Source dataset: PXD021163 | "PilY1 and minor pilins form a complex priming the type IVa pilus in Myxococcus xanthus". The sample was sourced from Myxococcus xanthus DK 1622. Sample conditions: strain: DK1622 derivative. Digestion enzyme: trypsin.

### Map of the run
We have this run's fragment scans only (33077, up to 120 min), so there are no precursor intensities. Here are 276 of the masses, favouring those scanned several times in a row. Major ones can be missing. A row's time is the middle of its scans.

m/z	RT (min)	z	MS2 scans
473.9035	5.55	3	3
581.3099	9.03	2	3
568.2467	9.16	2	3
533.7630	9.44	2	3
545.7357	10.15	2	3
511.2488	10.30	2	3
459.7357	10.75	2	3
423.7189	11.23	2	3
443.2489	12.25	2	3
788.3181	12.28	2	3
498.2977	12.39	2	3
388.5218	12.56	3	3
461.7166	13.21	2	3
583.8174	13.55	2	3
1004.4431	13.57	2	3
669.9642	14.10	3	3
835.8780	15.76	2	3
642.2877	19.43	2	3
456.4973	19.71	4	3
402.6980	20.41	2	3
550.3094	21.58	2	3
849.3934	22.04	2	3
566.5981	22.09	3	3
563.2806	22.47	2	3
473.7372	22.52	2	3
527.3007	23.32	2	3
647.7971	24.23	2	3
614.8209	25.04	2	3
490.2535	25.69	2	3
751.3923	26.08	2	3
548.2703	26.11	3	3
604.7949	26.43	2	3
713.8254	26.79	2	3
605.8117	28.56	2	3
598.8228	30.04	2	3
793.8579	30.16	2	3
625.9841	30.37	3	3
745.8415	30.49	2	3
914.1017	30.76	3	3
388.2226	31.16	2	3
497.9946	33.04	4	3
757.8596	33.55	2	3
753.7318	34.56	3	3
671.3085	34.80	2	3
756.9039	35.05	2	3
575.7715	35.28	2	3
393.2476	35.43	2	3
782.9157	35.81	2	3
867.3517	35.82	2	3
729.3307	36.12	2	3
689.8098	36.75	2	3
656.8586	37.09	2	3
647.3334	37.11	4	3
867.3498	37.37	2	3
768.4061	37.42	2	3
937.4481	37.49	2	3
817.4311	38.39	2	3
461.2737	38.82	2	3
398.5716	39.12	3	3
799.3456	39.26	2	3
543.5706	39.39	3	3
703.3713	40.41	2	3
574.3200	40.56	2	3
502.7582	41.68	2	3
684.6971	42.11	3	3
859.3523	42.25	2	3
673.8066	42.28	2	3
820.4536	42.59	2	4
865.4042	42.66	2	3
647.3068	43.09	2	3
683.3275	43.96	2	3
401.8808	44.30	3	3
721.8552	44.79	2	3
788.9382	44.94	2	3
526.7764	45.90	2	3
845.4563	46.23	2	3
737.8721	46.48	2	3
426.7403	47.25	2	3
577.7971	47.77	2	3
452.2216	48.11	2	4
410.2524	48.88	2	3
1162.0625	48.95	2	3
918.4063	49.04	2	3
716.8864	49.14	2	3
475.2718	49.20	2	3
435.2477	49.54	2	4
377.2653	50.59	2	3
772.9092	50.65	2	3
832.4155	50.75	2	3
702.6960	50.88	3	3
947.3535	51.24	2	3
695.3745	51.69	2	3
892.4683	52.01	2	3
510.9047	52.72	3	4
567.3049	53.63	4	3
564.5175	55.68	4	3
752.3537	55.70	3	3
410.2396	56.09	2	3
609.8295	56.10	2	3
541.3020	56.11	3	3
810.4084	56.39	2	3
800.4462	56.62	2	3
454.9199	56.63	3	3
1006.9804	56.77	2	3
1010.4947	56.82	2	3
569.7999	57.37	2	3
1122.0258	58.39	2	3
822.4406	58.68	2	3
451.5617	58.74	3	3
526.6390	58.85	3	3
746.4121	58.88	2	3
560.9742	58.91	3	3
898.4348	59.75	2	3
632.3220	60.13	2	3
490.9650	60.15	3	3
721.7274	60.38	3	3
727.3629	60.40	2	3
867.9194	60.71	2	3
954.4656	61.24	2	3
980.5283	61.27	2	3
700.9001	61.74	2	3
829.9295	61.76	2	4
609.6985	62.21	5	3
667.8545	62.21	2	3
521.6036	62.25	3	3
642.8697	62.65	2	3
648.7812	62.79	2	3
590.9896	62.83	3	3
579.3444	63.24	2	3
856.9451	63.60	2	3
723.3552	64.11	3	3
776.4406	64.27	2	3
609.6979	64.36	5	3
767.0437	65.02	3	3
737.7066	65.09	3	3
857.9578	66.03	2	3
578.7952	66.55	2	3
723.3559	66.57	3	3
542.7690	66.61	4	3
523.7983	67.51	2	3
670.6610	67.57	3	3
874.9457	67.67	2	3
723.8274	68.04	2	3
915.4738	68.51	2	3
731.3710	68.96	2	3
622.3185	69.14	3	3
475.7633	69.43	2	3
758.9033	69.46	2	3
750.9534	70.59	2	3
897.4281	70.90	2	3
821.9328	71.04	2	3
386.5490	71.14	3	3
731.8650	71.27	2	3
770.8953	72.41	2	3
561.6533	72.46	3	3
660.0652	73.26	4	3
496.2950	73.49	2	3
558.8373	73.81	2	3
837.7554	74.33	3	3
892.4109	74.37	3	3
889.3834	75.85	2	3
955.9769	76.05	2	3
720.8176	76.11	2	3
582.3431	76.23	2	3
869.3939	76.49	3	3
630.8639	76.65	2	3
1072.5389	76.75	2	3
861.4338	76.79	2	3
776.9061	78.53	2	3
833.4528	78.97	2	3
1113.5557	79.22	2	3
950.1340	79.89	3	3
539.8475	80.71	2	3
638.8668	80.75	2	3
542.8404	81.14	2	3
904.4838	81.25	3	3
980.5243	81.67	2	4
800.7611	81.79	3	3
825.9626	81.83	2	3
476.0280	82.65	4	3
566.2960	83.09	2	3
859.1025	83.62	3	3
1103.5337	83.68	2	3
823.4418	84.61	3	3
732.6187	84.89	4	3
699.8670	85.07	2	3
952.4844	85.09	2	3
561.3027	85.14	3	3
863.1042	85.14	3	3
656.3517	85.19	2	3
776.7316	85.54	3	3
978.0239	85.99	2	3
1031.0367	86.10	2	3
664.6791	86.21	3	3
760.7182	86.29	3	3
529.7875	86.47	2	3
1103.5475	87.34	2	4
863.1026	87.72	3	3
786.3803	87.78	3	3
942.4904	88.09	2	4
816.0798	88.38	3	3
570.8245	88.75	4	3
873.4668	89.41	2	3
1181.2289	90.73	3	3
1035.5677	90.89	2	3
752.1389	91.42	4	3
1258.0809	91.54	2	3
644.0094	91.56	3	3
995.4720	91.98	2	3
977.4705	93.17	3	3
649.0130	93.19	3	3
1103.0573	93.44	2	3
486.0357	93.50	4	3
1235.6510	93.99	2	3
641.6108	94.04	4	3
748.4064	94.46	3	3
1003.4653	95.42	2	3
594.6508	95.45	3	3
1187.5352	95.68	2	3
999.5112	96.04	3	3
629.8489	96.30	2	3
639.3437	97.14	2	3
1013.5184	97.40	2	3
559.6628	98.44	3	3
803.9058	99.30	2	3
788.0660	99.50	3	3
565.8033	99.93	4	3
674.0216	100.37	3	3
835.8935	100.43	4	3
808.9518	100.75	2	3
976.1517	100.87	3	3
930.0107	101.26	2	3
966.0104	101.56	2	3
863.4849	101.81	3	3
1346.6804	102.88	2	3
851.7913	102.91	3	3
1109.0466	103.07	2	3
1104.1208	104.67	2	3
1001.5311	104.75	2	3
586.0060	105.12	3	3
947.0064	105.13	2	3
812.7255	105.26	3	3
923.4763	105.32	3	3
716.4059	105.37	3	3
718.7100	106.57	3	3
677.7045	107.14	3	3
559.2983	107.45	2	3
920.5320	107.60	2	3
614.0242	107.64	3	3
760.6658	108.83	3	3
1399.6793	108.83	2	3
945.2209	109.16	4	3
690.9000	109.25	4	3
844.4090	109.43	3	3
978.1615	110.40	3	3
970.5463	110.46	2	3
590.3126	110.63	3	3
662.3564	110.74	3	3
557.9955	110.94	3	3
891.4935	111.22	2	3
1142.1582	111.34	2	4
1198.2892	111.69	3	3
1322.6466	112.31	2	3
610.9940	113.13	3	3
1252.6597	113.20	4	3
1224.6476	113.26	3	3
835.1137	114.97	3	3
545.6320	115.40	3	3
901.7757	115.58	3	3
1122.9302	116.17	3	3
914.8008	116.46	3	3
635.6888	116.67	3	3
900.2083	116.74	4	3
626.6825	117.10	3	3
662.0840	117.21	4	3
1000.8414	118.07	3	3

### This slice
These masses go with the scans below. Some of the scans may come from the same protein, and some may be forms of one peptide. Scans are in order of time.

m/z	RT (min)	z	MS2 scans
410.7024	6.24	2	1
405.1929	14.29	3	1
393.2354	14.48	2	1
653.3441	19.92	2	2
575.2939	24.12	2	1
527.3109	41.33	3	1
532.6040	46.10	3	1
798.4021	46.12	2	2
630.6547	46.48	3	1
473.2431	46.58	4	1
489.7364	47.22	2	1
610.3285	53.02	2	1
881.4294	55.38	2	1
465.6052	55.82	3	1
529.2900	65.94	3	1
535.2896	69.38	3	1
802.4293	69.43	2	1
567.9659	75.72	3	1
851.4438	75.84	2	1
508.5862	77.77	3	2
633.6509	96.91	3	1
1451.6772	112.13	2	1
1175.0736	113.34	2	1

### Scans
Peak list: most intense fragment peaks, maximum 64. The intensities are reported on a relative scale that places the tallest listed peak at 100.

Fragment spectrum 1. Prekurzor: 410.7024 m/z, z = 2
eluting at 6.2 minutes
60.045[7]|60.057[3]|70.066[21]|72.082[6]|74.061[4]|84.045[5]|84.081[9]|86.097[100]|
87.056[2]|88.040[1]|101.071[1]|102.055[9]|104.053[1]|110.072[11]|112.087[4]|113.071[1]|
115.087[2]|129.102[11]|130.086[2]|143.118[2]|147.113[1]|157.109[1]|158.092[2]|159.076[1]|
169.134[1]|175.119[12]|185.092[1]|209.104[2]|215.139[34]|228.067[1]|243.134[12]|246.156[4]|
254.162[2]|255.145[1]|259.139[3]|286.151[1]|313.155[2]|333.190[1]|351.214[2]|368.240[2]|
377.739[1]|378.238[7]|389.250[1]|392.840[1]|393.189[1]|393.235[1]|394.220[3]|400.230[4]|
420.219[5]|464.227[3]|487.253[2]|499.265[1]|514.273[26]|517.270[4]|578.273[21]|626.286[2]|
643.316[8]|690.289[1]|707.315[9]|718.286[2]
Assignments:
175.12 y1 +R
246.16 y2 +A
393.19 y3 +M(ox)
464.23 y4 +A
578.27 y5 +N
707.32 y6 +E
243.13 b2 +LE
157.11 y1-18
158.09 y1-17
400.23 y4-64
514.27 y5-64
643.32 y6-64
690.29 y6-17
215.14 a2
84.05 E-18 immonium
86.10 L/I immonium
87.06 N immonium
102.06 E immonium
104.05 M immonium
112.09 R-17 immonium
Best candidate: LENAM(ox)AR - 99%
From: Peptidyl-dipeptidase Dcp (dcp, Q1DA16)

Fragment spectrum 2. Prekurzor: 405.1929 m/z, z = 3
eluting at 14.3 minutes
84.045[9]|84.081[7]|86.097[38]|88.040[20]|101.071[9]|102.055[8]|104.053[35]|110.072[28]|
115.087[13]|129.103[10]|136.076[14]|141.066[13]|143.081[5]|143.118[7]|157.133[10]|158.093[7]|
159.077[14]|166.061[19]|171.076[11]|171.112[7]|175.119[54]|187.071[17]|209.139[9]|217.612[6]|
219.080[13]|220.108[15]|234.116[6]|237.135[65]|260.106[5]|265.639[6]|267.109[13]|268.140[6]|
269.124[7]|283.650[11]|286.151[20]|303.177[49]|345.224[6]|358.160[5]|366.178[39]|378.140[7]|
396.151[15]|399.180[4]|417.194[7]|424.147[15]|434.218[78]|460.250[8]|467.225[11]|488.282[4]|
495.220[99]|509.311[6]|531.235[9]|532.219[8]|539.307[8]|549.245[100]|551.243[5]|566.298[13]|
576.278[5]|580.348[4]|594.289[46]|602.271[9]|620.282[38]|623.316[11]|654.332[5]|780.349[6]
Assignments:
175.12 y1 +R
303.18 y2 +Q
434.22 y3 +M
217.61 y3(2+)
549.25 y4 +D
620.28 y5 +A
237.14 b2 +VH
366.18 b3 +E
495.22 b4 +E
594.29 b5 +V
780.35 b7 +AD
158.09 y1-17
286.15 y2-17
417.19 y3-17
531.24 y4-18
532.22 y4-17
602.27 y5-18
576.28 b5-18
209.14 a2
467.23 a4
143.12 internal VA-28
159.08 internal AD-28
171.11 internal VA
187.07 internal AD
260.11 internal MQ
267.11 internal HE
358.16 internal EEV
378.14 internal HEE-18
396.15 internal HEE
84.05 E-18 immonium
88.04 D immonium
101.07 Q immonium
102.06 E immonium
104.05 M immonium
110.07 H immonium
Best candidate: VHEEVADMQR - 99%
From: Peptidyl-dipeptidase Dcp (dcp, Q1DA16)

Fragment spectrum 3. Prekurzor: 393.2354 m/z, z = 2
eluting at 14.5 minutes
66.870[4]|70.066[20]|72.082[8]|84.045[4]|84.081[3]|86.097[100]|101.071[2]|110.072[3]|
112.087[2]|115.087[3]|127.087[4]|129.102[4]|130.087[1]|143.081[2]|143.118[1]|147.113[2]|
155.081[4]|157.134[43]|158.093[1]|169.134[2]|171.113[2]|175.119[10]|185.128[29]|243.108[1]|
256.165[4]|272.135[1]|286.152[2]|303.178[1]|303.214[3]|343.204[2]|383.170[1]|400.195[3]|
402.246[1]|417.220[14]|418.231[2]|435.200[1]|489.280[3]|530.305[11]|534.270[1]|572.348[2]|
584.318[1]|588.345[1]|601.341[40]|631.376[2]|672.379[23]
Assignments:
175.12 y1 +R
303.18 y2 +Q
417.22 y3 +N
530.31 y4 +I
601.34 y5 +A
672.38 y6 +A
185.13 b2 +LA
256.17 b3 +A
158.09 y1-17
286.15 y2-17
400.20 y3-17
584.32 y5-17
157.13 a2
115.09 internal AA-28
143.08 internal AA
243.11 internal NQ
84.05 Q-17 immonium
86.10 L/I immonium
101.07 Q immonium
112.09 R-17 immonium
Best candidate: LAAINQR - 99%
From: Peptidyl-dipeptidase Dcp (dcp, Q1DA16)

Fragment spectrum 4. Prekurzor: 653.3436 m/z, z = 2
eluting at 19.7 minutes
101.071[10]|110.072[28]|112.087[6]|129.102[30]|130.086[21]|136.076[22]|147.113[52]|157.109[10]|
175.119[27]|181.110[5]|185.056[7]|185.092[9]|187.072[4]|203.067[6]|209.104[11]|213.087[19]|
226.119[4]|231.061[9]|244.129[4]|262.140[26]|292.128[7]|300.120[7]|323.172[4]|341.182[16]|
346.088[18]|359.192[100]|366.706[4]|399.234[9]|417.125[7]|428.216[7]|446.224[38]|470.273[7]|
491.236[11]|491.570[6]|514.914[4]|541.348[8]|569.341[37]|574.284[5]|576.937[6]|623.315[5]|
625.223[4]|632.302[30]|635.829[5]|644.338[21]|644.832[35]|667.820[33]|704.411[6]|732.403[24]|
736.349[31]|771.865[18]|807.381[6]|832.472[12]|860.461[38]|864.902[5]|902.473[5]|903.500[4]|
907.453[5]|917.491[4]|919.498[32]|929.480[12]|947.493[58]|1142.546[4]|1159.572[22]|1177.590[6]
Assignments:
147.11 y1 +K
262.14 y2 +D
359.19 y3 +P
446.22 y4 +S
574.28 y5 +Q
907.45 y8 +AVY
399.23 b3 +RIE
470.27 b4 +A
569.34 b5 +V
732.40 b6 +Y
366.71 b6(2+)
860.46 b7 +Q
947.49 b8 +S
1159.57 b10 +PD
129.10 y1-18
130.09 y1-17
244.13 y2-18
341.18 y3-18
428.22 y4-18
929.48 b8-18
1142.55 b10-17
541.35 a5
704.41 a6
832.47 a7
919.50 a8
644.34 parent-18(2+)
644.83 parent-17(2+)
185.09 internal SP
213.09 internal PD
292.13 internal YQ
300.12 internal SPD
101.07 Q immonium
112.09 R-17 immonium
136.08 Y immonium
Best candidate: RIEAVYQSPDK - 99%
From: Peptidyl-dipeptidase Dcp (dcp, Q1DA16)
Another precursor seems to contribute: DDDAAHAPEREEYVADR, charge 3, m/z 653.62; its peaks: y1 175.12, b2 231.06, b3 346.09, b4 417.13, y5 623.32, b6 625.22

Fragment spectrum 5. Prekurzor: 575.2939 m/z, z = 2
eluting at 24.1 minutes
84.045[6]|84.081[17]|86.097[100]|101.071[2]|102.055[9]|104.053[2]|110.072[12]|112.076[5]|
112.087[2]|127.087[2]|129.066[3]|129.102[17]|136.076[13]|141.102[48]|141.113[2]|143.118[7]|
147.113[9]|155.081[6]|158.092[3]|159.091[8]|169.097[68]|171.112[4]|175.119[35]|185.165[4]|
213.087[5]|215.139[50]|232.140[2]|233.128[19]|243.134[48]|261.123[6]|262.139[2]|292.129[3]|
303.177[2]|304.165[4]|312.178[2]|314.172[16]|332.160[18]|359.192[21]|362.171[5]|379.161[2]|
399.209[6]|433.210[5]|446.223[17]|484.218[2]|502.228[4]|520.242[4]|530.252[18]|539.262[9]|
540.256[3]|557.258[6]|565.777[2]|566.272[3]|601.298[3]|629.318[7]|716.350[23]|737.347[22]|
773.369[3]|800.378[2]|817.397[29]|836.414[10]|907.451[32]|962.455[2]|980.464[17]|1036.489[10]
Relative to scan 4, the neutral mass is about 156.10 Da lighter. The peaks in common include scan 4's y1, y2, y3, y4 and y8. Moved by the same mass: that scan's b3 to 243.13 (b2 here), b4 to 314.17 (b3 here).
Assignments:
147.11 y1 +K
262.14 y2 +D
359.19 y3 +P
446.22 y4 +S
737.35 y6 +YQ
836.41 y7 +V
907.45 y8 +A
1036.49 y9 +E
243.13 b2 +IE
314.17 b3 +A
129.10 y1-18
557.26 y5-17
215.14 a2
143.12 internal AV-28
171.11 internal AV
213.09 internal PD
292.13 internal YQ
379.16 internal YQS
84.05 E-18 immonium
84.08 K-17 immonium
86.10 L/I immonium
101.07 Q immonium
102.06 E immonium
136.08 Y immonium
Best candidate: IEAVYQSPDK - 99%
From: Peptidyl-dipeptidase Dcp (dcp, Q1DA16)

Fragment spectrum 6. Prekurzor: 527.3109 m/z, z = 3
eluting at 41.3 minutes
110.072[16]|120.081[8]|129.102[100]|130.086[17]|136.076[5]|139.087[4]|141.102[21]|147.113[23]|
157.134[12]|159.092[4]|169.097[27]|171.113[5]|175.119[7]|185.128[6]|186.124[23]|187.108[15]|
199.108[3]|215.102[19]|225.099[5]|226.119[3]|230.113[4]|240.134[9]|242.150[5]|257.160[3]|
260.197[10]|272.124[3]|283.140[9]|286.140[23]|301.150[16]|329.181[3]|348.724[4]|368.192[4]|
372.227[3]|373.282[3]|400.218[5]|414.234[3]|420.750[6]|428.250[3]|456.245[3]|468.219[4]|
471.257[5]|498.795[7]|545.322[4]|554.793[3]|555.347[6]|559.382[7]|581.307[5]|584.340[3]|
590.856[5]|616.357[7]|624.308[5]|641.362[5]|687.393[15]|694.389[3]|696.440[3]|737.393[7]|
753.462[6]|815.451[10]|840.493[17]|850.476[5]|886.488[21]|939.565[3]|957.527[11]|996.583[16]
Assignments:
147.11 y1 +K
260.20 y2 +I
373.28 y3 +I
559.38 y5 +SV
696.44 y6 +H
348.72 y6(2+)
753.46 y7 +G
840.49 y8 +S
420.75 y8(2+)
939.57 y9 +V
996.58 y10 +G
498.80 y10(2+)
590.86 y12(2+) +AI
186.12 b2 +GK
301.15 b3 +D
400.22 b4 +V
471.26 b5 +A
584.34 b6 +I
641.36 b7 +G
414.23 b9(2+) +VS
554.79 b12(2+) +GHS
129.10 y1-18
130.09 y1-17
169.10 b2-17
283.14 b3-18
372.23 a4
242.15 internal AIG
286.14 internal DVA
110.07 H immonium
Best candidate: GKDVAIGVSGHSVIIK - 99%
From: Type IV pilus biogenesis protein PilM (pilM, Q1D0B0)

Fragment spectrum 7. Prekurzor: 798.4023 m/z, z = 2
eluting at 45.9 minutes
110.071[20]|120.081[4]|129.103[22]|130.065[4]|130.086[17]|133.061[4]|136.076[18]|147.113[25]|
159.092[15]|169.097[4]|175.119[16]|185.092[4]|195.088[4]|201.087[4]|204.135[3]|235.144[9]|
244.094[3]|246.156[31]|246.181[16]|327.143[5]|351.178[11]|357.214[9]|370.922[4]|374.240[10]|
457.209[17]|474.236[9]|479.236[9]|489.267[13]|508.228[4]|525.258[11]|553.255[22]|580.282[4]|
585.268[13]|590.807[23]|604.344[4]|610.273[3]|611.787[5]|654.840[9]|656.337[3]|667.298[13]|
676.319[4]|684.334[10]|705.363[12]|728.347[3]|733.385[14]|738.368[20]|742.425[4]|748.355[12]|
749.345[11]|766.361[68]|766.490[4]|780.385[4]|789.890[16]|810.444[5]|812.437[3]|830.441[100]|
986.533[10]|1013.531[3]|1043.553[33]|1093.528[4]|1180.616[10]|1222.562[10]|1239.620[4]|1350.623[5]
Assignments:
147.11 y1 +K
246.18 y2 +V
374.24 y3 +Q
489.27 y4 +D
733.39 y6 +PF
830.44 y7 +P
986.53 y9 +GV
1043.55 y10 +G
1180.62 y11 +H
590.81 y11(2+)
654.84 y13(2+) +GA
705.36 y14(2+) +T
553.26 b5
610.27 b6 +G
667.30 b7 +G
766.36 b8 +V
1222.56 b12
611.79 b12(2+)
1350.62 b13 +Q
129.10 y1-18
130.09 y1-17
357.21 y3-17
812.44 y7-18
327.14 b3-18
748.36 b8-18
525.26 a5
738.37 a8
789.89 parent-17(2+)
195.09 internal HG
244.09 internal DQ
351.18 internal HGGV
457.21 internal PPFD
585.27 internal PPFDQ
684.33 internal PPFDQV
110.07 H immonium
120.08 F immonium
159.09 W immonium
Best candidate: WTGAHGGVPPFDQVK - 99%
From: Peptidyl-dipeptidase Dcp (dcp, Q1DA16)

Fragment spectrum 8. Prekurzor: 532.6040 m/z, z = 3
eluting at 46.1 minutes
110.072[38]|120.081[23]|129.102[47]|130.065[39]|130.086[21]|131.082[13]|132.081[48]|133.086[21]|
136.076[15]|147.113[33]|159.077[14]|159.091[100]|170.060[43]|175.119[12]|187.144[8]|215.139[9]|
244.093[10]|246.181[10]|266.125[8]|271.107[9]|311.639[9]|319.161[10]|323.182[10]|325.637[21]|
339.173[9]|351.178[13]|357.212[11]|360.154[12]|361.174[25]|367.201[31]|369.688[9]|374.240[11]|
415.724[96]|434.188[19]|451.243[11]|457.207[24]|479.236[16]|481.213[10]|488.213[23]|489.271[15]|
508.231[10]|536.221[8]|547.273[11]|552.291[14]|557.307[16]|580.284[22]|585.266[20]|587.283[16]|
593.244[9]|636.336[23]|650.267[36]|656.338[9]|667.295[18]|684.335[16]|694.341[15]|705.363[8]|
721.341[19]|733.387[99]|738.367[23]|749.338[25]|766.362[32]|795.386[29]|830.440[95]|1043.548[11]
Same neutral mass as scan 7, at another charge and at about the same time. Shared peaks include scan 7's y1, y2, y3, y4, y6, y7, y10 and y14(2+).
Assignments:
147.11 y1 +K
246.18 y2 +V
374.24 y3 +Q
489.27 y4 +D
636.34 y5 +F
733.39 y6 +P
367.20 y6(2+)
830.44 y7 +P
415.72 y7(2+)
1043.55 y10 +GGV
705.36 y14(2+)
667.30 b7
766.36 b8 +V
129.10 y1-18
130.09 y1-17
357.21 y3-17
738.37 a8
131.08 internal TG-28
159.08 internal TG
244.09 internal DQ
266.13 internal GAH
351.18 internal HGGV
360.15 internal PFD
457.21 internal PPFD
488.21 internal PFDQ
585.27 internal PPFDQ
587.28 internal PFDQV
684.34 internal PPFDQV
110.07 H immonium
120.08 F immonium
159.09 W immonium
Best candidate: WTGAHGGVPPFDQVK - 99%
From: Peptidyl-dipeptidase Dcp (dcp, Q1DA16)

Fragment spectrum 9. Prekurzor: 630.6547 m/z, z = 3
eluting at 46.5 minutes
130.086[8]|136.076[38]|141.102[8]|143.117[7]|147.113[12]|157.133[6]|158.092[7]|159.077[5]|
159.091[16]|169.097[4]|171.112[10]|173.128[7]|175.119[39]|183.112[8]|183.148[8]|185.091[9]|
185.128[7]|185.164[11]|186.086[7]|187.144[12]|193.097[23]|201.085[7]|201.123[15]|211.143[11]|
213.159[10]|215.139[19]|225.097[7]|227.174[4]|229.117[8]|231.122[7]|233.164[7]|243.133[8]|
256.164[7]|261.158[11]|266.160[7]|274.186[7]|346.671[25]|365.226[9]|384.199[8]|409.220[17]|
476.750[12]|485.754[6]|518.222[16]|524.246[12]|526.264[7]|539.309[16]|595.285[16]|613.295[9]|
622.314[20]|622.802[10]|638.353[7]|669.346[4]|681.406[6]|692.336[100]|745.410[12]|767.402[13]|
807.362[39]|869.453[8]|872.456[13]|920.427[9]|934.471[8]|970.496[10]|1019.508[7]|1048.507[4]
Assignments:
175.12 y1 +R
409.22 y3 +AY
524.25 y4 +D
595.29 y5 +A
692.34 y6 +P
346.67 y6(2+)
807.36 y7 +D
266.16 b2 +KH
365.23 b3 +V
869.45 b8
970.50 b9 +T
485.75 b9(2+)
158.09 y1-17
476.75 b9-18(2+)
141.10 internal PA-28
169.10 internal PA
187.14 internal TL-28
201.12 internal LD-28
215.14 internal TL
229.12 internal LD
518.22 internal PADAY
136.08 Y immonium
Best candidate: KHVFSVGNTLDPADAYR - 99%
From: Peptidyl-dipeptidase Dcp (dcp, Q1DA16)

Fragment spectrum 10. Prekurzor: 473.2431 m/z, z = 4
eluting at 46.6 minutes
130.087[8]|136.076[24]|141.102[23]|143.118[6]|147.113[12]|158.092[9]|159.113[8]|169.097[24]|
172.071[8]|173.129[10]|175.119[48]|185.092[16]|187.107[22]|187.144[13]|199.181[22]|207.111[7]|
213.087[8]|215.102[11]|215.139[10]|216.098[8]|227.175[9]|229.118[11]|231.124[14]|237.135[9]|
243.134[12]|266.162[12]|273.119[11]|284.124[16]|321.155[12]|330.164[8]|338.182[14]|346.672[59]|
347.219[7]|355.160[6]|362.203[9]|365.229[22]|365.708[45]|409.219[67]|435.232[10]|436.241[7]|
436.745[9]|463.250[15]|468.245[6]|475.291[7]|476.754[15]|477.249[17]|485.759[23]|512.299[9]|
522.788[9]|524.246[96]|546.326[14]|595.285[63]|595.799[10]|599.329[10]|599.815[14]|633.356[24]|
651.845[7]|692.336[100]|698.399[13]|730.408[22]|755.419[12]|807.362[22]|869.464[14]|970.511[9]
Same neutral mass as scan 9, at another charge and at about the same time. Recurring here: scan 9's b9(2+), y1, y3, y4, y5, y6, y6(2+) and y7.
Assignments:
175.12 y1 +R
338.18 y2 +Y
409.22 y3 +A
524.25 y4 +D
595.29 y5 +A
692.34 y6 +P
346.67 y6(2+)
807.36 y7 +D
266.16 b2 +KH
365.23 b3 +V
512.30 b4 +F
599.33 b5 +S
698.40 b6 +V
755.42 b7 +G
869.46 b8 +N
435.23 b8(2+)
970.51 b9 +T
485.76 b9(2+)
599.82 b11(2+) +LD
158.09 y1-17
321.16 y2-17
347.22 b3-18
476.75 b9-18(2+)
477.25 b9-17(2+)
141.10 internal PA-28
159.11 internal SV-28
169.10 internal PA
172.07 internal GN
185.09 internal DP-28
187.11 internal SV
187.14 internal TL-28
213.09 internal DP
215.14 internal TL
216.10 internal NT
229.12 internal LD
237.14 internal HV
273.12 internal GNT
284.12 internal DPA
330.16 internal TLD
355.16 internal PADA
136.08 Y immonium
Best candidate: KHVFSVGNTLDPADAYR - 99%
From: Peptidyl-dipeptidase Dcp (dcp, Q1DA16)

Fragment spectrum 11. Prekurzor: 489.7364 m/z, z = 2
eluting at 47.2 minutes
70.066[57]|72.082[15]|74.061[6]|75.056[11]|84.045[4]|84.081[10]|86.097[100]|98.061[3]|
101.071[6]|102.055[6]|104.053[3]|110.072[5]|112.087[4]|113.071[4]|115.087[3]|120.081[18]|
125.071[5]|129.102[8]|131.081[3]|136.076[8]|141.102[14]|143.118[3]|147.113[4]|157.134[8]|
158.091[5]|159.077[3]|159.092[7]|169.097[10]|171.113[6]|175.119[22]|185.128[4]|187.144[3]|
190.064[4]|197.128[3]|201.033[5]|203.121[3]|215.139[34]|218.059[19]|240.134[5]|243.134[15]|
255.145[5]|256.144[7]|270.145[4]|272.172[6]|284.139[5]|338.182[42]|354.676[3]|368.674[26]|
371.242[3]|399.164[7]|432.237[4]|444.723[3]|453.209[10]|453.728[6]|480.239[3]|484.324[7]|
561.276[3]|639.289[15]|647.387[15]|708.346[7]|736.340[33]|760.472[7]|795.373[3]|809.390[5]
Assignments:
175.12 y1 +R
338.18 y2 +Y
453.21 y3 +D
639.29 y4 +W
736.34 y5 +P
368.67 y5(2+)
243.13 b2 +IE
158.09 y1-17
215.14 a2
256.14 internal PW-28
284.14 internal PW
399.16 internal PWD
70.07 P immonium
84.05 E-18 immonium
86.10 L/I immonium
102.06 E immonium
112.09 R-17 immonium
136.08 Y immonium
159.09 W immonium
Best candidate: IEPWDYR - 99%
From: Peptidyl-dipeptidase Dcp (dcp, Q1DA16)

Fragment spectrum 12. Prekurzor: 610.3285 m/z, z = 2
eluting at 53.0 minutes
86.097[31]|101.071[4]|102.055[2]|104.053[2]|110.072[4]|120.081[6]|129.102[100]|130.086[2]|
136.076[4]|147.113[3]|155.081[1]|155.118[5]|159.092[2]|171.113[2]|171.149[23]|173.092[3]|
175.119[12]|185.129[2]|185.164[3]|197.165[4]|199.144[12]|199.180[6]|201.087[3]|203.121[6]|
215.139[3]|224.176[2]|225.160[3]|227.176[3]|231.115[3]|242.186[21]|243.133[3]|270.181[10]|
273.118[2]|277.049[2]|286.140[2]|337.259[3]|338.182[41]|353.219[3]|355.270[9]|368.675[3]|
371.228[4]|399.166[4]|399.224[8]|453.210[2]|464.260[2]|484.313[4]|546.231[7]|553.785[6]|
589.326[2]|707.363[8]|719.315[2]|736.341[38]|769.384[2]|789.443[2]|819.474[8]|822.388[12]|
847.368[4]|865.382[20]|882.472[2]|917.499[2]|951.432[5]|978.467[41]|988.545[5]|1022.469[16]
Compared with scan 11, this peptide measures about 241.18 Da heavier. Recurring here: that scan's y1, y2, y3, y5 and y5(2+). Moved by the same mass: scan 11's b2 to 484.31 (b4 here).
Assignments:
175.12 y1 +R
338.18 y2 +Y
453.21 y3 +D
736.34 y5 +PW
368.68 y5(2+)
865.38 y6 +E
978.47 y7 +I
553.79 y8(2+) +K
242.19 b2 +LK
355.27 b3 +I
484.31 b4 +E
882.47 b7 +PWD
719.32 y5-17
847.37 y6-18
224.18 b2-18
225.16 b2-17
337.26 b3-18
215.14 internal IE-28
243.13 internal IE
353.22 internal KIE-18
371.23 internal KIE
399.17 internal PWD
86.10 L/I immonium
102.06 E immonium
136.08 Y immonium
159.09 W immonium
Best candidate: LKIEPWDYR - 99%
From: Peptidyl-dipeptidase Dcp (dcp, Q1DA16)

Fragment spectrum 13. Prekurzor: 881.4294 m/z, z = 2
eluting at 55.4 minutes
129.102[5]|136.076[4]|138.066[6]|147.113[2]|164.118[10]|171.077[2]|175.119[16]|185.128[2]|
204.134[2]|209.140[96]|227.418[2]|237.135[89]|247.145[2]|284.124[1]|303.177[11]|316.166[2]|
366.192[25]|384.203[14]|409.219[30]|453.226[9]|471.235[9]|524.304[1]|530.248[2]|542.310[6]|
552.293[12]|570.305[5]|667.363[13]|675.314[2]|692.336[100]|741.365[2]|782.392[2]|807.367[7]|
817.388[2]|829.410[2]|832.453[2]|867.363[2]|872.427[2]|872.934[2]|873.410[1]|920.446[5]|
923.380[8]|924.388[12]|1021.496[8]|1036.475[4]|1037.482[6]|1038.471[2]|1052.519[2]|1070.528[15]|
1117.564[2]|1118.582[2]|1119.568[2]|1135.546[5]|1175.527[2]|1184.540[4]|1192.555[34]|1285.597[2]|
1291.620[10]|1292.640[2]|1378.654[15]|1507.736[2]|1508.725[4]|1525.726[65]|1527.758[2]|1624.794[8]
Relative to scan 9, this peptide measures about 128.10 Da lighter. Shared peaks include scan 9's y1, y3, y6 and y7. Shifted by that mass: that scan's b3 to 237.14 (b2 here), b8 to 741.37 (b7 here).
Assignments:
175.12 y1 +R
409.22 y3 +AY
692.34 y6 +PAD
807.37 y7 +D
920.45 y8 +L
1021.50 y9 +T
1135.55 y10 +N
1192.56 y11 +G
1291.62 y12 +V
1378.65 y13 +S
1525.73 y14 +F
1624.79 y15 +V
237.14 b2 +HV
384.20 b3 +F
471.24 b4 +S
570.31 b5 +V
741.37 b7 +GN
1070.53 b10 +TLD
675.31 y6-17
1175.53 y11-17
366.19 b3-18
453.23 b4-18
552.29 b5-18
1052.52 b10-18
209.14 a2
542.31 a5
872.43 parent-18(2+)
247.15 internal VF
284.12 internal DPA
136.08 Y immonium
872.93 parent-18(2+)+i
Best candidate: HVFSVGNTLDPADAYR - 99%
From: Peptidyl-dipeptidase Dcp (dcp, Q1DA16)

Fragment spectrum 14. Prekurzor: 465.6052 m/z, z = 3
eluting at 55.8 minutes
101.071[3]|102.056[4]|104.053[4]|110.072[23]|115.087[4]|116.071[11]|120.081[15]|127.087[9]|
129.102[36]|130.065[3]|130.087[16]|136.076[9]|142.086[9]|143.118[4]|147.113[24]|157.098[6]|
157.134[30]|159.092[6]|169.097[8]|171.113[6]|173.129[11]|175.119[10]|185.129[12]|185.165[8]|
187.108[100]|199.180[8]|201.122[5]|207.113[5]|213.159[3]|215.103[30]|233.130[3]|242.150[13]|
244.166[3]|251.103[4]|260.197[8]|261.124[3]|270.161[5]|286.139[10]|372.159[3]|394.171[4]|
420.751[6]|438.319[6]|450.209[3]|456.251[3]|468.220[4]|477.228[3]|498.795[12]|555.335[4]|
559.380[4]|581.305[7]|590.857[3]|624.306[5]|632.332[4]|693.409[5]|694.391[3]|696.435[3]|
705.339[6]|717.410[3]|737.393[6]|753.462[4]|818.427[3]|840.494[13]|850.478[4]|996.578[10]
Against scan 6, the neutral mass is about 185.12 Da lighter. Recurring here: that scan's y5, y6, y7, y8, y8(2+), y10, y10(2+) and y12(2+). Moved by the same mass: scan 6's b4 to 215.10 (b2 here), b5 to 286.14 (b3 here).
Assignments:
147.11 y1 +K
260.20 y2 +I
559.38 y5 +SVI
696.44 y6 +H
753.46 y7 +G
840.49 y8 +S
420.75 y8(2+)
996.58 y10 +GV
498.80 y10(2+)
555.34 y11(2+) +I
590.86 y12(2+) +A
215.10 b2 +DV
286.14 b3 +A
129.10 y1-18
130.09 y1-17
187.11 a2
143.12 internal VA-28
157.10 internal GV
157.13 internal AI-28
171.11 internal VA
185.13 internal AI
185.17 internal VI-28
213.16 internal VI
242.15 internal AIG
110.07 H immonium
Best candidate: DVAIGVSGHSVIIK - 99%
From: Type IV pilus biogenesis protein PilM (pilM, Q1D0B0)

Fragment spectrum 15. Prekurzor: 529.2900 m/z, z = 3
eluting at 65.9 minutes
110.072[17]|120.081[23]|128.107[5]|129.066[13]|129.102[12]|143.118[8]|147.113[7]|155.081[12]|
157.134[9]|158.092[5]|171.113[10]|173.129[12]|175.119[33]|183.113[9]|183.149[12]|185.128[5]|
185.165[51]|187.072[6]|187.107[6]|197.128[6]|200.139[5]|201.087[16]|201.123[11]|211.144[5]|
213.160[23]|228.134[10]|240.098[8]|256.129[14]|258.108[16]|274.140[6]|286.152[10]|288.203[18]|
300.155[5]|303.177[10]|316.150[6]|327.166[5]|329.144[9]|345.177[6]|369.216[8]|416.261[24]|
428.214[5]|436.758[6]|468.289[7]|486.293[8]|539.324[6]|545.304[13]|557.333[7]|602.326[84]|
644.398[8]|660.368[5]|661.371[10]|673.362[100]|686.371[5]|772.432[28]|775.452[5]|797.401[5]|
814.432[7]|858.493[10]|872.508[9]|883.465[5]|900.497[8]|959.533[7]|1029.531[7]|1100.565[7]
Assignments:
175.12 y1 +R
303.18 y2 +Q
416.26 y3 +I
545.30 y4 +E
602.33 y5 +G
673.36 y6 +A
772.43 y7 +V
900.50 y8 +Q
1029.53 y9 +E
1100.57 y10 +A
213.16 b2 +VL
486.29 b5 +SSV
557.33 b6 +A
686.37 b7 +E
814.43 b8 +Q
158.09 y1-17
286.15 y2-17
883.47 y8-17
369.22 b4-18
539.32 b6-18
797.40 b8-17
185.17 a2
129.07 internal AG
143.12 internal VA-28
171.11 internal VA
173.13 internal LS-28
183.11 internal LS-18
187.07 internal GE
187.11 internal SV
200.14 internal QV-28
201.09 internal AE
201.12 internal LS
228.13 internal QV
240.10 internal EQ-18
256.13 internal SSV-18
258.11 internal EQ
274.14 internal SSV
300.16 internal VAE
329.14 internal AEQ
345.18 internal SSVA
428.21 internal VAEQ
Best candidate: VLSSVAEQVAGEIQR - 99%
From: Type IV pilus biogenesis protein PilM (pilM, Q1D0B0)

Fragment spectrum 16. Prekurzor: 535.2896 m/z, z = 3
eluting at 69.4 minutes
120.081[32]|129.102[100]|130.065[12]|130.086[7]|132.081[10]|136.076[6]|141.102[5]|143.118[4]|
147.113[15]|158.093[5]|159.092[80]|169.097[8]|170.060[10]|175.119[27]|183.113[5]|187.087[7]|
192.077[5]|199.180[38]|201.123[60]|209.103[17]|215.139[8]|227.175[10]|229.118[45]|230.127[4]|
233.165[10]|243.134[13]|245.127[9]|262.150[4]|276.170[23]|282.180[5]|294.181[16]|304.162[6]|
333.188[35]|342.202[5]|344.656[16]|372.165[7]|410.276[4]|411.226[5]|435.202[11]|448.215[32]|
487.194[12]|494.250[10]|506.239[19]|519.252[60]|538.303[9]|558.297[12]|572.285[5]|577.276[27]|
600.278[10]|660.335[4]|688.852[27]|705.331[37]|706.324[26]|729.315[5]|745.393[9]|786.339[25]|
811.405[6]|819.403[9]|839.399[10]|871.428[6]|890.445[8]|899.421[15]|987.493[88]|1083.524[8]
Assignments:
175.12 y1 +R
304.16 y2 +E
435.20 y3 +M
506.24 y4 +A
577.28 y5 +A
706.32 y6 +E
819.40 y7 +L
890.45 y8 +A
987.49 y9 +P
494.25 y9(2+)
558.30 y10(2+) +K
229.12 b2 +VE
342.20 b3 +L
158.09 y1-17
344.66 y6-18(2+)
201.12 a2
282.18 internal PAL
410.28 internal KPAL
411.23 internal PALE
120.08 F immonium
Best candidate: VELFKPALEAAMER - 99%
From: Peptidyl-dipeptidase Dcp (dcp, Q1DA16)
Another precursor seems to contribute: AHYDLEGLWADASR, charge 3, m/z 535.26; its peaks: b2 209.10, y2 262.15, y3 333.19, b3 372.17, y4 448.22, b4 487.19, y5 519.25, b5 600.28, y6 705.33, b6 729.32, b7 786.34, b8 899.42

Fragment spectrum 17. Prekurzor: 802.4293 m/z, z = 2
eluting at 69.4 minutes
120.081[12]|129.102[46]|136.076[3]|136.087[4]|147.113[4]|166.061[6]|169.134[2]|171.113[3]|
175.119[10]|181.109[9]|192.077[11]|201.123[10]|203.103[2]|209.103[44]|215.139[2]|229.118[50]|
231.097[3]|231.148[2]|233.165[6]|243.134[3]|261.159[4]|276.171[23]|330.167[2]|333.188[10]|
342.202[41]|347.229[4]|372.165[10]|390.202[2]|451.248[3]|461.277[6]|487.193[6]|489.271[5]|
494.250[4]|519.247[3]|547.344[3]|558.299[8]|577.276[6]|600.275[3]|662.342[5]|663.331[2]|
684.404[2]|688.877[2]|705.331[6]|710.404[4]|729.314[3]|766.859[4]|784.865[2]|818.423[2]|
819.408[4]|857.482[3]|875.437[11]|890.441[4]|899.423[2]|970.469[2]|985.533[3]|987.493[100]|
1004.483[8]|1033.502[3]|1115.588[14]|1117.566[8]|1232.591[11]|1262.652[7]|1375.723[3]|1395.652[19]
The same neutral mass as scan 16, in a different charge state and at about the same time. The peaks in common include that scan's b3, y1, y5, y7, y8, y9, y9(2+) and y10(2+).
Assignments:
175.12 y1 +R
577.28 y5
819.41 y7 +LE
890.44 y8 +A
987.49 y9 +P
494.25 y9(2+)
1115.59 y10 +K
558.30 y10(2+)
1262.65 y11 +F
229.12 b2 +VE
342.20 b3 +L
489.27 b4 +F
970.47 y9-17
201.12 a2
461.28 a4
215.14 internal EL-28
233.17 internal LF-28
243.13 internal EL
261.16 internal LF
276.17 internal FK
390.20 internal ELF
120.08 F immonium
Best candidate: VELFKPALEAAMER - 99%
From: Peptidyl-dipeptidase Dcp (dcp, Q1DA16)
Another precursor seems to contribute: AHYDLEGLWADASR, charge 2, m/z 802.37; its peaks: b2 209.10, y3 333.19, b3 372.17, b4 487.19, b5 600.28, y6 705.33, y8 875.44, b8 899.42, y9 1004.48, y10 1117.57, y11 1232.59, y12 1395.65

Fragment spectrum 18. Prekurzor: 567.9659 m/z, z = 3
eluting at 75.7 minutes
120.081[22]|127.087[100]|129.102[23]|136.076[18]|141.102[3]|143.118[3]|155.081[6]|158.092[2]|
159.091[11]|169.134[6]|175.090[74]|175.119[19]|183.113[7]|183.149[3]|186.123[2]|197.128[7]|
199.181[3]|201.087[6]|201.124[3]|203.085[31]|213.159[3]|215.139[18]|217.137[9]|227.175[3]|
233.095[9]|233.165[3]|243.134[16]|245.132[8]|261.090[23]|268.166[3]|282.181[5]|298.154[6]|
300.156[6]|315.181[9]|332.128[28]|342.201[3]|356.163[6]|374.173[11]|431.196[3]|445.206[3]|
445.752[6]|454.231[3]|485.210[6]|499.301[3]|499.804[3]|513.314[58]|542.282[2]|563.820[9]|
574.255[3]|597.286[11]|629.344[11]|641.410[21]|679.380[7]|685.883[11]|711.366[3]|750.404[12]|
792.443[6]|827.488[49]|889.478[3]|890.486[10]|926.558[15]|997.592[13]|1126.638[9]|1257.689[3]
Assignments:
175.12 y1 +R
513.31 y5
641.41 y6 +K
827.49 y7 +W
926.56 y8 +V
997.59 y9 +A
499.30 y9(2+)
1126.64 y10 +E
563.82 y10(2+)
1257.69 y11 +M
629.34 y11(2+)
685.88 y12(2+) +L
750.40 y13(2+) +E
203.09 b2 +AM
332.13 b3 +E
445.21 b4 +L
158.09 y1-17
175.09 a2
201.09 internal EA
215.14 internal EL-28
217.14 internal LM-28
233.10 internal ME-28
243.13 internal EL
245.13 internal LM
261.09 internal ME
268.17 internal PAV
300.16 internal EAV
315.18 internal WK
356.16 internal MEL-18
374.17 internal MEL
431.20 internal MEAV
159.09 W immonium
499.80 y9(2+)+i
Best candidate: AMELMEAVWKPAVAR - 99%
From: Peptidyl-dipeptidase Dcp (dcp, Q1DA16)

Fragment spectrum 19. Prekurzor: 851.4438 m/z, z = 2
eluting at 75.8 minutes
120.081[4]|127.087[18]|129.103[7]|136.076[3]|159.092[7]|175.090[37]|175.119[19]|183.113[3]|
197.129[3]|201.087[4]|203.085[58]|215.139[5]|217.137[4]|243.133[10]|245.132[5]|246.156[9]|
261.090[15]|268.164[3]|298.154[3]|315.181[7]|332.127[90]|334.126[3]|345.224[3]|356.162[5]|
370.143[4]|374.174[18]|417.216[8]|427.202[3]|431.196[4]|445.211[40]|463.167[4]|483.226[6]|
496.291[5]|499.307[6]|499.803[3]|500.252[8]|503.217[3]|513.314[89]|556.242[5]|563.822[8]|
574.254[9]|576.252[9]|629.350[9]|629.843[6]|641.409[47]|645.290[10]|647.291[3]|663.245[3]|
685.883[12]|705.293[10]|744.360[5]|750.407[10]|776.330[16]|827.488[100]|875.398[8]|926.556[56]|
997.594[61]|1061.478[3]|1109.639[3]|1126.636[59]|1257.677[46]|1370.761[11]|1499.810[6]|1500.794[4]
The same neutral mass as scan 18, at another charge and at about the same time. Recurring here: that scan's y7, y8, y9, y10, y10(2+), y11, y12(2+) and y13(2+).
Assignments:
175.12 y1 +R
246.16 y2 +A
345.22 y3 +V
513.31 y5 +PA
641.41 y6 +K
827.49 y7 +W
926.56 y8 +V
997.59 y9 +A
1126.64 y10 +E
563.82 y10(2+)
1257.68 y11 +M
1370.76 y12 +L
685.88 y12(2+)
1499.81 y13 +E
750.41 y13(2+)
203.09 b2 +AM
332.13 b3 +E
445.21 b4 +L
576.25 b5 +M
705.29 b6 +E
776.33 b7 +A
875.40 b8 +V
1061.48 b9 +W
496.29 y5-17
427.20 b4-18
175.09 a2
417.22 a4
201.09 internal EA
215.14 internal EL-28
217.14 internal LM-28
243.13 internal EL
245.13 internal LM
261.09 internal ME
268.16 internal PAV
315.18 internal WK
356.16 internal MEL-18
374.17 internal MEL
431.20 internal MEAV
503.22 internal ELME
159.09 W immonium
Best candidate: AMELMEAVWKPAVAR - 99%
From: Peptidyl-dipeptidase Dcp (dcp, Q1DA16)

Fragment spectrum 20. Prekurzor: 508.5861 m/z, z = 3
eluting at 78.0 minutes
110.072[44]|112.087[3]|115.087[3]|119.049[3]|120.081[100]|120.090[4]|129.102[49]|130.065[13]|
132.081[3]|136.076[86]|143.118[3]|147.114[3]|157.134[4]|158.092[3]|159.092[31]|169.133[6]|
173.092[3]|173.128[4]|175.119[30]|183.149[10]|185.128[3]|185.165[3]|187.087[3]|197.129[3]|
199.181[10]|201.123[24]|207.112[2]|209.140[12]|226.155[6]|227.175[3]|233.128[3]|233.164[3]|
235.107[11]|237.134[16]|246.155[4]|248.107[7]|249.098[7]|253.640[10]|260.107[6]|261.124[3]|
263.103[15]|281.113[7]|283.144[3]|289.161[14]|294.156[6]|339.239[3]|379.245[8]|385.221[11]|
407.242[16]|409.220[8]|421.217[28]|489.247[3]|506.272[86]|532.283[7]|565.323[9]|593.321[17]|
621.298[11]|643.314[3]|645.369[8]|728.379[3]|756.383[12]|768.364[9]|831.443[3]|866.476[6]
Assignments:
175.12 y1 +R
246.16 y2 +A
409.22 y3 +Y
506.27 y4 +P
253.64 y4(2+)
621.30 y5 +D
768.36 y6 +F
237.13 b2 +HV
294.16 b3 +G
407.24 b4 +L
593.32 b5 +W
756.38 b6 +Y
158.09 y1-17
489.25 y4-17
209.14 a2
379.25 a4
565.32 a5
207.11 internal YA-28
233.13 internal PY-28
235.11 internal YA
261.12 internal PY
263.10 internal FD
110.07 H immonium
112.09 R-17 immonium
120.08 F immonium
136.08 Y immonium
159.09 W immonium
Best candidate: HVGLWYFDPYAR - 99%
From: Peptidyl-dipeptidase Dcp (dcp, Q1DA16)

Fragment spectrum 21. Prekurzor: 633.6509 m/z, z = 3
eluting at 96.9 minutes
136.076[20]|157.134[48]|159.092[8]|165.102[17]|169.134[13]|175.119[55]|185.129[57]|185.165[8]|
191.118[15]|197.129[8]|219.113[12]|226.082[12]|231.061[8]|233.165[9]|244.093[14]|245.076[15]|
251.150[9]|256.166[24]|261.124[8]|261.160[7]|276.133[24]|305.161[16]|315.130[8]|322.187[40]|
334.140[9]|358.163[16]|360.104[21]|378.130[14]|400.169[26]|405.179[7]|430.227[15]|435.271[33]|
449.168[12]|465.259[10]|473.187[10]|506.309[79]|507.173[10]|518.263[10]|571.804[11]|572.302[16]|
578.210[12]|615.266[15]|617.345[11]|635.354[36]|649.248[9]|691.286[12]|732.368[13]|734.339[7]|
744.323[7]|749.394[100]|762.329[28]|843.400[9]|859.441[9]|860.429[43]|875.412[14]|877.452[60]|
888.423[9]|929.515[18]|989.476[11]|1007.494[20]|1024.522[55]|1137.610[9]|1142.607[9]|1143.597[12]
Assignments:
175.12 y1 +R
322.19 y2 +F
435.27 y3 +L
506.31 y4 +A
635.35 y5 +E
749.39 y6 +N
877.45 y7 +Q
1024.52 y8 +F
1137.61 y9 +I
185.13 b2 +LA
256.17 b3 +A
518.26 b5 +FD
762.33 b7 +DE
875.41 b8 +I
305.16 y2-17
617.35 y5-18
732.37 y6-17
859.44 y7-18
860.43 y7-17
430.23 y7-18(2+)
1007.49 y8-17
744.32 b7-18
157.13 a2
734.34 a7
191.12 internal AF-28
219.11 internal AF
226.08 internal NE-18
231.06 internal DD
233.17 internal IF-28
244.09 internal NE
245.08 internal DE
261.16 internal IF
276.13 internal FQ
315.13 internal NEA
334.14 internal AFD
358.16 internal DEI
360.10 internal DDE
378.13 internal FDD
405.18 internal AAFD
449.17 internal AFDD
473.19 internal DDEI
507.17 internal FDDE
Best candidate: LAAFDDEIFQNEALFR - 99%
From: Peptidyl-dipeptidase Dcp (dcp, Q1DA16)

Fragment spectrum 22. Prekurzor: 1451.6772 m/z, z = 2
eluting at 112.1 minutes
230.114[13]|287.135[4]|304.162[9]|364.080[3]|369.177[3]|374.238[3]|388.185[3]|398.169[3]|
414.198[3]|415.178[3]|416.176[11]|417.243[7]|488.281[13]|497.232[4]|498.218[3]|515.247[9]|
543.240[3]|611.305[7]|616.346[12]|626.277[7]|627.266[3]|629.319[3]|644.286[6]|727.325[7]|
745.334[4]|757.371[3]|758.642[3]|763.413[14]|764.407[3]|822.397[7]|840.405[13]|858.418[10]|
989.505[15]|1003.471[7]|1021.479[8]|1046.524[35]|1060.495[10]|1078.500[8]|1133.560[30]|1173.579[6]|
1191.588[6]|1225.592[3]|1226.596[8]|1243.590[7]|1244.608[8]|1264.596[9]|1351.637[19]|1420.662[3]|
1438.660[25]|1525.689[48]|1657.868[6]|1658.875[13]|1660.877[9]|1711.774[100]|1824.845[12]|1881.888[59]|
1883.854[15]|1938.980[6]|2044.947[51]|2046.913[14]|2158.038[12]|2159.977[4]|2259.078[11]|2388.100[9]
Assignments:
304.16 y2 +ER
417.24 y3 +L
488.28 y4 +A
616.35 y5 +Q
763.41 y6 +F
989.51 y8 +PE
1046.52 y9 +G
1133.56 y10 +S
1264.60 y11 +M
1351.64 y12 +S
1438.66 y13 +S
1525.69 y14 +S
1711.77 y15 +W
1824.85 y16 +I
1881.89 y17 +G
2044.95 y18 +Y
2158.04 y19 +L
2259.08 y20 +T
2388.10 y21 +E
230.11 b2 +TQ
287.14 b3 +G
416.18 b4 +E
515.25 b5 +V
644.29 b6 +E
745.33 b7 +T
858.42 b8 +L
1021.48 b9 +Y
1078.50 b10 +G
1191.59 b11 +I
1420.66 y13-18
398.17 b4-18
497.23 b5-18
498.22 b5-17
626.28 b6-18
627.27 b6-17
727.33 b7-18
840.41 b8-18
1003.47 b9-18
1060.50 b10-18
1173.58 b11-18
388.19 a4
414.20 internal QGEV
Best candidate: TQGEVETLYGIWSSSMSGPEFQALER - 99%
From: Peptidyl-dipeptidase Dcp (dcp, Q1DA16)

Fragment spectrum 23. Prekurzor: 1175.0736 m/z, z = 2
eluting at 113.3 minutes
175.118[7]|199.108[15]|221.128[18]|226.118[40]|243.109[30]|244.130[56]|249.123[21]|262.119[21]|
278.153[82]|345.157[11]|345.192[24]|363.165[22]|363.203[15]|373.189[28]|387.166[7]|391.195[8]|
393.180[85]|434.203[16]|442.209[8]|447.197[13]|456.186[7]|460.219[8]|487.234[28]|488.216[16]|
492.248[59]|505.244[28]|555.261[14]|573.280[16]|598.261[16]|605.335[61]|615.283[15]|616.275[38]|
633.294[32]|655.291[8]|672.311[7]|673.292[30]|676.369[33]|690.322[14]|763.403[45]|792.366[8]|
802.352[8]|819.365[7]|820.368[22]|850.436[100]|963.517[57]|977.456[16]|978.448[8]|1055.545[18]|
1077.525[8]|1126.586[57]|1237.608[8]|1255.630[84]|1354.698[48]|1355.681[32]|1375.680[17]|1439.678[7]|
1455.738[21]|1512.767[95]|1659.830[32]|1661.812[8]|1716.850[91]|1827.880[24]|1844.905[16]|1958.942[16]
Assignments:
278.15 y2 +MK
393.18 y3 +D
492.25 y4 +V
605.34 y5 +L
676.37 y6 +A
763.40 y7 +S
850.44 y8 +S
963.52 y9 +L
1126.59 y10 +Y
1255.63 y11 +E
1354.70 y12 +V
1455.74 y13 +T
1512.77 y14 +G
1659.83 y15 +F
1716.85 y16 +G
1844.91 y17 +Q
1958.94 y18 +N
244.13 b3 +AAT
391.20 b4 +F
505.24 b5 +N
633.29 b6 +Q
690.32 b7 +G
1237.61 y11-18
1827.88 y17-17
226.12 b3-18
373.19 b4-18
487.23 b5-18
488.22 b5-17
615.28 b6-18
616.28 b6-17
672.31 b7-18
673.29 b7-17
820.37 b8-17
977.46 b10-18
363.20 a4
221.13 internal TF-28
243.11 internal NQ
249.12 internal TF
262.12 internal FN
345.16 internal TFN-18
363.17 internal TFN
434.20 internal ATFN
447.20 internal FNQG
Best candidate: AATFNQGFGTVEYLSSALVDMK - 99%
From: Peptidyl-dipeptidase Dcp (dcp, Q1DA16)

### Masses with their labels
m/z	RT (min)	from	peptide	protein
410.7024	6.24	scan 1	LENAM(ox)AR	dcp
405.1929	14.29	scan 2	VHEEVADMQR	dcp
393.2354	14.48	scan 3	LAAINQR	dcp
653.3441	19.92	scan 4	RIEAVYQSPDK	dcp
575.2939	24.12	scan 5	IEAVYQSPDK	dcp
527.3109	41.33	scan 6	GKDVAIGVSGHSVIIK	pilM
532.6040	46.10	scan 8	WTGAHGGVPPFDQVK	dcp
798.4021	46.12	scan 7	WTGAHGGVPPFDQVK	dcp
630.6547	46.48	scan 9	KHVFSVGNTLDPADAYR	dcp
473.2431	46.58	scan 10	KHVFSVGNTLDPADAYR	dcp
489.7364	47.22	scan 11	IEPWDYR	dcp
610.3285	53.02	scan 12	LKIEPWDYR	dcp
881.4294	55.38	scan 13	HVFSVGNTLDPADAYR	dcp
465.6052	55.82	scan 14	DVAIGVSGHSVIIK	pilM
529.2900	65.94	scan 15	VLSSVAEQVAGEIQR	pilM
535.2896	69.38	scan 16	VELFKPALEAAMER	dcp
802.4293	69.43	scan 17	VELFKPALEAAMER	dcp
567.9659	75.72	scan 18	AMELMEAVWKPAVAR	dcp
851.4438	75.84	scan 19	AMELMEAVWKPAVAR	dcp
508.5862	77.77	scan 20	HVGLWYFDPYAR	dcp
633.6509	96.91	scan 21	LAAFDDEIFQNEALFR	dcp
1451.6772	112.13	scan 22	TQGEVETLYGIWSSSMSGPEFQALER	dcp
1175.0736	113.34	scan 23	AATFNQGFGTVEYLSSALVDMK	dcp

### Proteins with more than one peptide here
- Scans 1, 2, 3, 4, 5, 7, 8, 9, 10, 11, 12, 13, 16, 17, 18, 19, 20, 21, 22 and 23: 16 peptides of Peptidyl-dipeptidase Dcp (dcp, Q1DA16). These scans cover residues 54-82, 112-137, 143-169, 202-208, 330-336, 341-365, 374-382, 451-462, 584-605 and 689-705 of its 737 residues.
- Scans 6, 14 and 15: 3 peptides of Type IV pilus biogenesis protein PilM (pilM, Q1D0B0). These scans cover residues 109-124 and 296-310 of its 395 residues.